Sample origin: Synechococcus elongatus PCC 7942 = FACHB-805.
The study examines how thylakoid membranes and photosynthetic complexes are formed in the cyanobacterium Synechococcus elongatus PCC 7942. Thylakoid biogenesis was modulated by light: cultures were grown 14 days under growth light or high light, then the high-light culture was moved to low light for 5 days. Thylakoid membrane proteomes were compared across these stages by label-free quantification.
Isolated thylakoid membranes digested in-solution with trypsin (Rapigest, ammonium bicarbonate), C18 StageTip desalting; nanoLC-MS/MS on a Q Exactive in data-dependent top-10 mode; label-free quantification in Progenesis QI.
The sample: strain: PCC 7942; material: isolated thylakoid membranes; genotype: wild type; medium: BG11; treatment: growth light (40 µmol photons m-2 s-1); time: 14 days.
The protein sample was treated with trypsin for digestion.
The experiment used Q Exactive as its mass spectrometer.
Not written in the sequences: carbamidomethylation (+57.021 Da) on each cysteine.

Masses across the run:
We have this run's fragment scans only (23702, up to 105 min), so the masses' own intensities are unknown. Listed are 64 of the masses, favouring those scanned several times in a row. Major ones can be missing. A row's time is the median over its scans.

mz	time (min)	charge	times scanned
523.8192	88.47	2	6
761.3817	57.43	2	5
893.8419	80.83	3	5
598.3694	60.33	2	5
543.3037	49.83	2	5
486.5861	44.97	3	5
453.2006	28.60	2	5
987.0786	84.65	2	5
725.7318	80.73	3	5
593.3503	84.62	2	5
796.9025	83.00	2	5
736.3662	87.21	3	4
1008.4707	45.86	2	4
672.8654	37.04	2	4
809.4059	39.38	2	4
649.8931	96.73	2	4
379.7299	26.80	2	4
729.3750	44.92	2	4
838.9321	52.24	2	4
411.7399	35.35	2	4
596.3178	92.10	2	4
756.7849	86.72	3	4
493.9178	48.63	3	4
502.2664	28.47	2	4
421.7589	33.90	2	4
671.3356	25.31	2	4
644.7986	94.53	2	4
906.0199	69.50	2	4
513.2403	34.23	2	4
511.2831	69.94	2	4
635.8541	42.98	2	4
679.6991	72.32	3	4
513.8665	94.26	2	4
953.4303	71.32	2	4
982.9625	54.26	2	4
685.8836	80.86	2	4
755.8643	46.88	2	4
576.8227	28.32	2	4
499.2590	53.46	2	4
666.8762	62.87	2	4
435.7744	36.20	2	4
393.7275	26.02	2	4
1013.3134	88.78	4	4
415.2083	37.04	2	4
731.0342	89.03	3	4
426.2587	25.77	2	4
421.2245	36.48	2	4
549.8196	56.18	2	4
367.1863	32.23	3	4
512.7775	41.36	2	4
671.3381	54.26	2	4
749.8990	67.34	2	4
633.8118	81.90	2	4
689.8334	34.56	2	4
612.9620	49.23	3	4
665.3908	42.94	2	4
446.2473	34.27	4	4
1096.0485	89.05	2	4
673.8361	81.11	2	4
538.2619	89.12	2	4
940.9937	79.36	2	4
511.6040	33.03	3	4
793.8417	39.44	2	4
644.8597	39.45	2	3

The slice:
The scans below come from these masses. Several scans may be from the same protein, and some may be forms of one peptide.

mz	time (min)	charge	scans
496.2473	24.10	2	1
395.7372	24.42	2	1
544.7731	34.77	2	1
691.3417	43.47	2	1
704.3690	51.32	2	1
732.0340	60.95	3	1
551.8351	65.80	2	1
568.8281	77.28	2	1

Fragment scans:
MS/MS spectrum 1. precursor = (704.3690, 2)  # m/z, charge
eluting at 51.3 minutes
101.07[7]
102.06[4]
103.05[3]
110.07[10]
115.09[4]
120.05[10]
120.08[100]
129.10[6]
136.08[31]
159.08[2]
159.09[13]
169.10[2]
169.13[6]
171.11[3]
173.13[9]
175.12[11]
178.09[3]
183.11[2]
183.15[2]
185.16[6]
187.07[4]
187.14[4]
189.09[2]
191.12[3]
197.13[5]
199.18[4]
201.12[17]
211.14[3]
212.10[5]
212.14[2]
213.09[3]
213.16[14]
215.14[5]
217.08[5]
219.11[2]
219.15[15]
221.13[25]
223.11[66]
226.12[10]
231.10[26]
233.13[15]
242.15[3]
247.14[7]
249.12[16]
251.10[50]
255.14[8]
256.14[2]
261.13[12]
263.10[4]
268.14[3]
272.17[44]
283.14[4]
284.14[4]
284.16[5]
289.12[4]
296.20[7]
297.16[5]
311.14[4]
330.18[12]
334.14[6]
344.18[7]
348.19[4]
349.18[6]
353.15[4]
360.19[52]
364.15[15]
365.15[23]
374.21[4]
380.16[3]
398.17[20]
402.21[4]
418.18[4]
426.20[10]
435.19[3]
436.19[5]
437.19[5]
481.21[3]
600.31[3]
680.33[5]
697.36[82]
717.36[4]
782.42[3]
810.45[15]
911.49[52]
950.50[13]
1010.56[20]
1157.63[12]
Best match: SYFVTLPQAEPR
Conf.: firm, 99%
Source protein: NAD(P)H-quinone oxidoreductase subunit N (ndhN, Q31L05)
Marked peaks: 120.08 [immonium F] | 697.36 [y6+] | 223.11 [a2+] | 911.49 [y8+] | 251.10 [b2+] | 272.17 [y2+] | 136.08 [immonium Y] | 398.17 [b3+] | 1010.56 [y9+] | 201.12 [internal-VT] | 219.15 [internal-FV-CO] | 810.45 [y7+] | 1157.63 [y10+] | 330.18 [internal-FVT-H2O] | 175.12 [y1+] | 426.20 [internal-PQAE] | 226.12 [internal-PQ] | 173.13 [internal-VT-CO] | 255.14 [y2-NH3+] | 101.07 [immonium Q] | 247.14 [internal-FV] | 349.18 [y6++] | 197.13 [internal-TL-H2O] | 297.16 [internal-PQA] | 215.14 [internal-TL] | 680.33 [y6-NH3+] | 187.14 [internal-TL-CO] | 102.06 [immonium E] | 348.19 [internal-FVT] | 283.14 [internal-YF-CO] | 311.14 [internal-YF] | 211.14 [internal-LP] | 380.16 [b3-H2O+] | 600.31 [y5+] | 183.15 [internal-LP-CO] | 183.11 [internal-VT-H2O]

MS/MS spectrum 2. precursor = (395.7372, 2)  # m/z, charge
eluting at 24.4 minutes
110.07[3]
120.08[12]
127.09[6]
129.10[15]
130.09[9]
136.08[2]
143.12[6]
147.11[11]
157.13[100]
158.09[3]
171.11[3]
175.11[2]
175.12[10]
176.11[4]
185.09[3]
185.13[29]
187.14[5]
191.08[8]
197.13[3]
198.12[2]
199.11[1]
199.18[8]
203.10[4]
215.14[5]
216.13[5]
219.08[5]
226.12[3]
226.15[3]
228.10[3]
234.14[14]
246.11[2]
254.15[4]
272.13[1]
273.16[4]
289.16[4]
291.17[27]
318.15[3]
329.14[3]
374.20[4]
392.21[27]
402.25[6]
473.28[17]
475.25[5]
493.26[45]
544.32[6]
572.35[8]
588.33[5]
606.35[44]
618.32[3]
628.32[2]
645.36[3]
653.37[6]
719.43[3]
Best match: ALITTGSK
Conf.: firm, 99%
Source protein: NAD(P)H-quinone oxidoreductase subunit N (ndhN, Q31L05)
Marked peaks: 157.13 [a2+] | 493.26 [y5+] | 606.35 [y6+] | 185.13 [b2+] | 291.17 [y3+] | 392.21 [y4+] | 129.10 [y1-H2O+] | 234.14 [y2+] | 147.11 [y1+] | 130.09 [y1-NH3+] | 588.33 [y6-H2O+] | 216.13 [y2-H2O+] | 187.14 [internal-IT-CO] | 475.25 [y5-H2O+] | 215.14 [internal-IT] | 203.10 [internal-TT] | 374.20 [y4-H2O+] | 273.16 [y3-H2O+] | 197.13 [internal-IT-H2O] | 719.43 [y7+] | 185.09 [internal-TT-H2O] | 228.10 [internal-TGS-H2O] | 175.11 [internal-TT-CO] | 246.11 [internal-TGS]

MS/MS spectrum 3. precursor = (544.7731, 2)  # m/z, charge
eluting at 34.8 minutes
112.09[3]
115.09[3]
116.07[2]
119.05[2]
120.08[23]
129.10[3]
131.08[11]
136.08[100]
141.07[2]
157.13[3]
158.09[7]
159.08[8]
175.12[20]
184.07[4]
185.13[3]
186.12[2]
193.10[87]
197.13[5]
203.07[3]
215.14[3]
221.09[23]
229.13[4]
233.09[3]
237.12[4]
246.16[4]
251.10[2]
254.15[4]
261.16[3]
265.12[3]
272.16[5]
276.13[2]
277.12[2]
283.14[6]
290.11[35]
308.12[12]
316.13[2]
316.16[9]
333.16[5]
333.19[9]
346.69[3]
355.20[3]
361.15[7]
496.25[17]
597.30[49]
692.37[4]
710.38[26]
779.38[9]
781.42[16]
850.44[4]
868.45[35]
Best match: GYSALTYSAR
Conf.: firm, 99%
Source protein: NAD(P)H-quinone oxidoreductase subunit N (ndhN, Q31L05)
Marked peaks: 136.08 [immonium Y] | 193.10 [a2+] | 597.30 [y5+] | 868.45 [y8+] | 290.11 [b3-H2O+] | 710.38 [y6+] | 221.09 [b2+] | 175.12 [y1+] | 496.25 [y4+] | 781.42 [y7+] | 308.12 [b3+] | 131.08 [internal-SA-CO] | 333.19 [y3+] | 316.16 [y3-NH3+] | 159.08 [internal-SA] | 361.15 [b4-H2O+] | 158.09 [y1-NH3+] | 272.16 [internal-SAL] | 197.13 [internal-LT-H2O] | 237.12 [internal-TY-CO] | 246.16 [y2+] | 254.15 [internal-SAL-H2O] | 850.44 [y8-H2O+] | 692.37 [y6-H2O+] | 229.13 [y2-NH3+] | 233.09 [internal-YS-H2O] | 215.14 [internal-LT] | 185.13 [internal-AL] | 112.09 [immonium R-NH3] | 346.69 [y6-H2O++] | 157.13 [internal-AL-CO] | 265.12 [internal-TY] | 141.07 [internal-SA-H2O] | 251.10 [internal-YS]

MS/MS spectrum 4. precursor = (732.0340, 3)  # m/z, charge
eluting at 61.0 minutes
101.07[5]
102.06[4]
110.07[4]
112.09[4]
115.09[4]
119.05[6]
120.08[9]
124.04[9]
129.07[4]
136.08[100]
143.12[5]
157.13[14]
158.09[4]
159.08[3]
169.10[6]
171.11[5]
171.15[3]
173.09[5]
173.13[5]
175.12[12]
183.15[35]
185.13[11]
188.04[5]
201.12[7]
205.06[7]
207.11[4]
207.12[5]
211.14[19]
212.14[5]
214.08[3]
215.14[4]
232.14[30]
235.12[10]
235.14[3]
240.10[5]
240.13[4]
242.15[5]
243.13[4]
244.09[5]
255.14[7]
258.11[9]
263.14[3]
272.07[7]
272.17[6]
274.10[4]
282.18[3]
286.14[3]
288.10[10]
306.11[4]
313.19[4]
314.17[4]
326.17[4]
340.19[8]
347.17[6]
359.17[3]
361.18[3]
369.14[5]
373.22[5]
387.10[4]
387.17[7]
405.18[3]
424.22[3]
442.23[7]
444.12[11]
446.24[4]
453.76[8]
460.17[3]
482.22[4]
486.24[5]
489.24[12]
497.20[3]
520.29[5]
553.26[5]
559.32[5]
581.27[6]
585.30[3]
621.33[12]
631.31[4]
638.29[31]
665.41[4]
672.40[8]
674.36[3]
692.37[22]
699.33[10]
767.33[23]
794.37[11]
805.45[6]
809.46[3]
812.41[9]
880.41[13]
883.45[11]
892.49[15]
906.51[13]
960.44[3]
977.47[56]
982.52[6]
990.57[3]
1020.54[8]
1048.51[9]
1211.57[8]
Best match: ALEQEGALAVYAPLEGGYEGR via the M+1 peak
Conf.: firm, 99%
Source protein: NAD(P)H-quinone oxidoreductase subunit N (ndhN, Q31L05)
Marked peaks: 136.08 [immonium Y] | 977.47 [y9+] | 183.15 [internal-PL-CO] | 638.29 [y6+] | 232.14 [y2+] | 767.33 [y7+] | 211.14 [internal-PL] | 157.13 [a2+] | 880.41 [y8+] | 175.12 [y1+] | 489.24 [y9++] | 883.45 [b9+] | 185.13 [b2+] | 699.33 [b7+] | 1048.51 [y10+] | 258.11 [internal-EQ] | 812.41 [b8+] | 340.19 [internal-PLE] | 1211.57 [y11+] | 442.23 [b4+] | 581.27 [y5+] | 169.10 [internal-AP] | 982.52 [b10+] | 101.07 [immonium Q] | 240.10 [internal-EQ-H2O] | 242.15 [internal-GAL] | 244.09 [internal-EGG] | 171.11 [internal-AV] | 553.26 [b5-H2O+] | 143.12 [internal-AV-CO] | 158.09 [y1-NH3+] | 313.19 [internal-GALA] | 314.17 [b3+] | 215.14 [internal-LE-CO] | 243.13 [internal-LE] | 102.06 [immonium E] | 112.09 [immonium R-NH3] | 129.07 [internal-GA] | 235.14 [internal-VY-CO] | 424.22 [b4-H2O+] | 960.44 [y9-NH3+] | 263.14 [internal-VY] | 282.18 [internal-APL] | 361.18 [y3+]

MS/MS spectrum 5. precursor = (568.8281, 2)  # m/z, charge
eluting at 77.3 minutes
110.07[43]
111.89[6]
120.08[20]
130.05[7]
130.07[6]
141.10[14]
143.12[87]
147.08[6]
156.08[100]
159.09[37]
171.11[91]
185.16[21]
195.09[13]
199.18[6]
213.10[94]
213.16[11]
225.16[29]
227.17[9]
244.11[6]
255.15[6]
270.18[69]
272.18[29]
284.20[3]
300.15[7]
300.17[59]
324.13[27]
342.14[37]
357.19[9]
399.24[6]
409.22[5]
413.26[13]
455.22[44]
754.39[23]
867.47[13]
Best match: GLVLWLLEGH
Conf.: firm, 99%
Source protein: NAD(P)H-quinone oxidoreductase subunit N (ndhN, Q31L05)
Marked peaks: 156.08 [y1+] | 213.10 [y2+] | 171.11 [b2+] | 143.12 [a2+] | 270.18 [b3+] | 300.17 [internal-LW] | 455.22 [y4+] | 110.07 [immonium H] | 159.09 [immonium W] | 342.14 [y3+] | 272.18 [internal-LW-CO] | 324.13 [y3-H2O+] | 754.39 [y6+] | 185.16 [internal-LV-CO] | 195.09 [y2-H2O+] | 867.47 [y7+] | 413.26 [internal-LWL] | 213.16 [internal-LV] | 227.17 [internal-LL] | 300.15 [internal-LEG] | 399.24 [internal-VLW] | 199.18 [internal-LL-CO]

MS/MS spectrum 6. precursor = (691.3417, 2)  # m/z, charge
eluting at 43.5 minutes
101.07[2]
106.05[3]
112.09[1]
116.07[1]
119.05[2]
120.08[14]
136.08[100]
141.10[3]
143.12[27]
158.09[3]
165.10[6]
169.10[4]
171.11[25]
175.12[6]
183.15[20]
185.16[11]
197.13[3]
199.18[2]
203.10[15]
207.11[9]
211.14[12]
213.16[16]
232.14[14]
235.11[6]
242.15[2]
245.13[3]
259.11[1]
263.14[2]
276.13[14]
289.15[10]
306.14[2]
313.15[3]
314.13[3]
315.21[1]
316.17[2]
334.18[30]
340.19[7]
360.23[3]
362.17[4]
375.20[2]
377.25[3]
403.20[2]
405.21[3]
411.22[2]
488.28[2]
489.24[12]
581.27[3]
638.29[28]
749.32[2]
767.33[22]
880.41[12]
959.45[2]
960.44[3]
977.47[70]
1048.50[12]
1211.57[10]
Best match: AVYAPLEGGYEGR
Conf.: firm, 99%
Source protein: NAD(P)H-quinone oxidoreductase subunit N (ndhN, Q31L05)
Marked peaks: 136.08 [immonium Y] | 977.47 [y9+] | 334.18 [b3+] | 638.29 [y6+] | 143.12 [a2+] | 171.11 [b2+] | 767.33 [y7+] | 183.15 [internal-PL-CO] | 232.14 [y2+] | 211.14 [internal-PL] | 1048.50 [y10+] | 880.41 [y8+] | 489.24 [y9++] | 1211.57 [y11+] | 207.11 [internal-YA-CO] | 340.19 [internal-PLE] | 235.11 [internal-YA] | 175.12 [y1+] | 169.10 [internal-AP] | 960.44 [y9-NH3+] | 405.21 [b4+] | 141.10 [internal-AP-CO] | 581.27 [y5+] | 158.09 [y1-NH3+] | 749.32 [y7-H2O+] | 959.45 [y9-H2O+] | 316.17 [b3-H2O+] | 411.22 [internal-APLE] | 263.14 [internal-VY] | 112.09 [immonium R-NH3]

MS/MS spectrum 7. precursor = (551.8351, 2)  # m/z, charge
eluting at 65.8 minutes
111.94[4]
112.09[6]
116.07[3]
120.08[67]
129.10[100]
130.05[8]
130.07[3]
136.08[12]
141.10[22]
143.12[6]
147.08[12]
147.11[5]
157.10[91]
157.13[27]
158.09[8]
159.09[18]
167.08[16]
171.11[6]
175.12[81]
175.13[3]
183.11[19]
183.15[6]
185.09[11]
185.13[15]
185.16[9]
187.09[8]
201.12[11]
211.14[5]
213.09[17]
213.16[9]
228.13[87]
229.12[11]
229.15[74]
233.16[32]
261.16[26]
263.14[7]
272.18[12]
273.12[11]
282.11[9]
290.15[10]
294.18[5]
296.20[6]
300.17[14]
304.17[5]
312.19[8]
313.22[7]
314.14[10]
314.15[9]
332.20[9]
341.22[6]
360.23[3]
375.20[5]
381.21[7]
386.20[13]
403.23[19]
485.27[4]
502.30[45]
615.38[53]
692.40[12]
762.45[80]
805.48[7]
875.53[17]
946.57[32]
Best match: GVALFIVLDR
Conf.: firm, 99%
Source protein: Uncharacterized protein (Synpcc7942_2165, Q31L74)
Marked peaks: 129.10 [a2+] | 157.10 [b2+] | 228.13 [b3+] | 175.12 [y1+] | 762.45 [y6+] | 120.08 [immonium F] | 615.38 [y5+] | 502.30 [y4+] | 233.16 [internal-LF-CO] | 946.57 [y8+] | 157.13 [internal-AL-CO] | 261.16 [internal-LF] | 403.23 [y3+] | 875.53 [y7+] | 185.13 [internal-AL] | 386.20 [y3-NH3+] | 201.12 [internal-LD-CO] | 273.12 [y2-NH3+] | 229.12 [internal-LD] | 290.15 [y2+] | 332.20 [internal-ALF] | 185.16 [internal-IV-CO] | 213.16 [internal-IV] | 158.09 [y1-NH3+] | 313.22 [a4+] | 112.09 [immonium R-NH3] | 171.11 [internal-VA] | 341.22 [b4+] | 143.12 [internal-VA-CO] | 485.27 [y4-NH3+] | 360.23 [internal-FIV]

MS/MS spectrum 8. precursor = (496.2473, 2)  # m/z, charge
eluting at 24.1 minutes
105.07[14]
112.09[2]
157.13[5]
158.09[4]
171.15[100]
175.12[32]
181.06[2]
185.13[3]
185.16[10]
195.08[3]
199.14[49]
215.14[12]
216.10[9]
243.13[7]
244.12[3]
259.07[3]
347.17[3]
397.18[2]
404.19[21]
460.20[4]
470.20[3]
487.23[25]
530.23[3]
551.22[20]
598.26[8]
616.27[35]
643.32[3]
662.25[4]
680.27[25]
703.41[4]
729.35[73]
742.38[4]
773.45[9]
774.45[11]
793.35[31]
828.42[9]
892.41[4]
Best match: VVIEM(ox)GGDR
Conf.: firm, 99%
Source protein: NAD(P)H-quinone oxidoreductase subunit N (ndhN, Q31L05)
Marked peaks: 171.15 [a2+] | 729.35 [y7-CH4SO+] | 199.14 [b2+] | 616.27 [y6-CH4SO+] | 175.12 [y1+] | 793.35 [y7+] | 680.27 [y6+] | 487.23 [y5-CH4SO+] | 404.19 [y4+] | 551.22 [y5+] | 215.14 [internal-IE-CO] | 828.42 [y8-CH4SO+] | 243.13 [internal-IE] | 158.09 [y1-NH3+] | 662.25 [y6-H2O+] | 892.41 [y8+] | 347.17 [y3+] | 397.18 [y7++] | 112.09 [immonium R-NH3]

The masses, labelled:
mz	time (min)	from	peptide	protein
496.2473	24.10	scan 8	VVIEM(ox)GGDR	ndhN
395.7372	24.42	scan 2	ALITTGSK	ndhN
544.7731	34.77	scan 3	GYSALTYSAR	ndhN
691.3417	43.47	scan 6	AVYAPLEGGYEGR	ndhN
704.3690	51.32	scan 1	SYFVTLPQAEPR	ndhN
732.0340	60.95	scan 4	ALEQEGALAVYAPLEGGYEGR via the M+1 peak	ndhN
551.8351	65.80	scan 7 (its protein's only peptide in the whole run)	GVALFIVLDR	Uncharacterized protein (Q31L74) (rests on one peptide)
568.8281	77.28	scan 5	GLVLWLLEGH	ndhN

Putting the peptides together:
- Scans 1, 2, 3, 4, 5, 6 and 8: 7 peptides of NAD(P)H-quinone oxidoreductase subunit N (ndhN, Q31L05). These scans cover residues 2-9, 13-33, 42-51, 105-114, 122-133 and 136-144 of its 158 residues.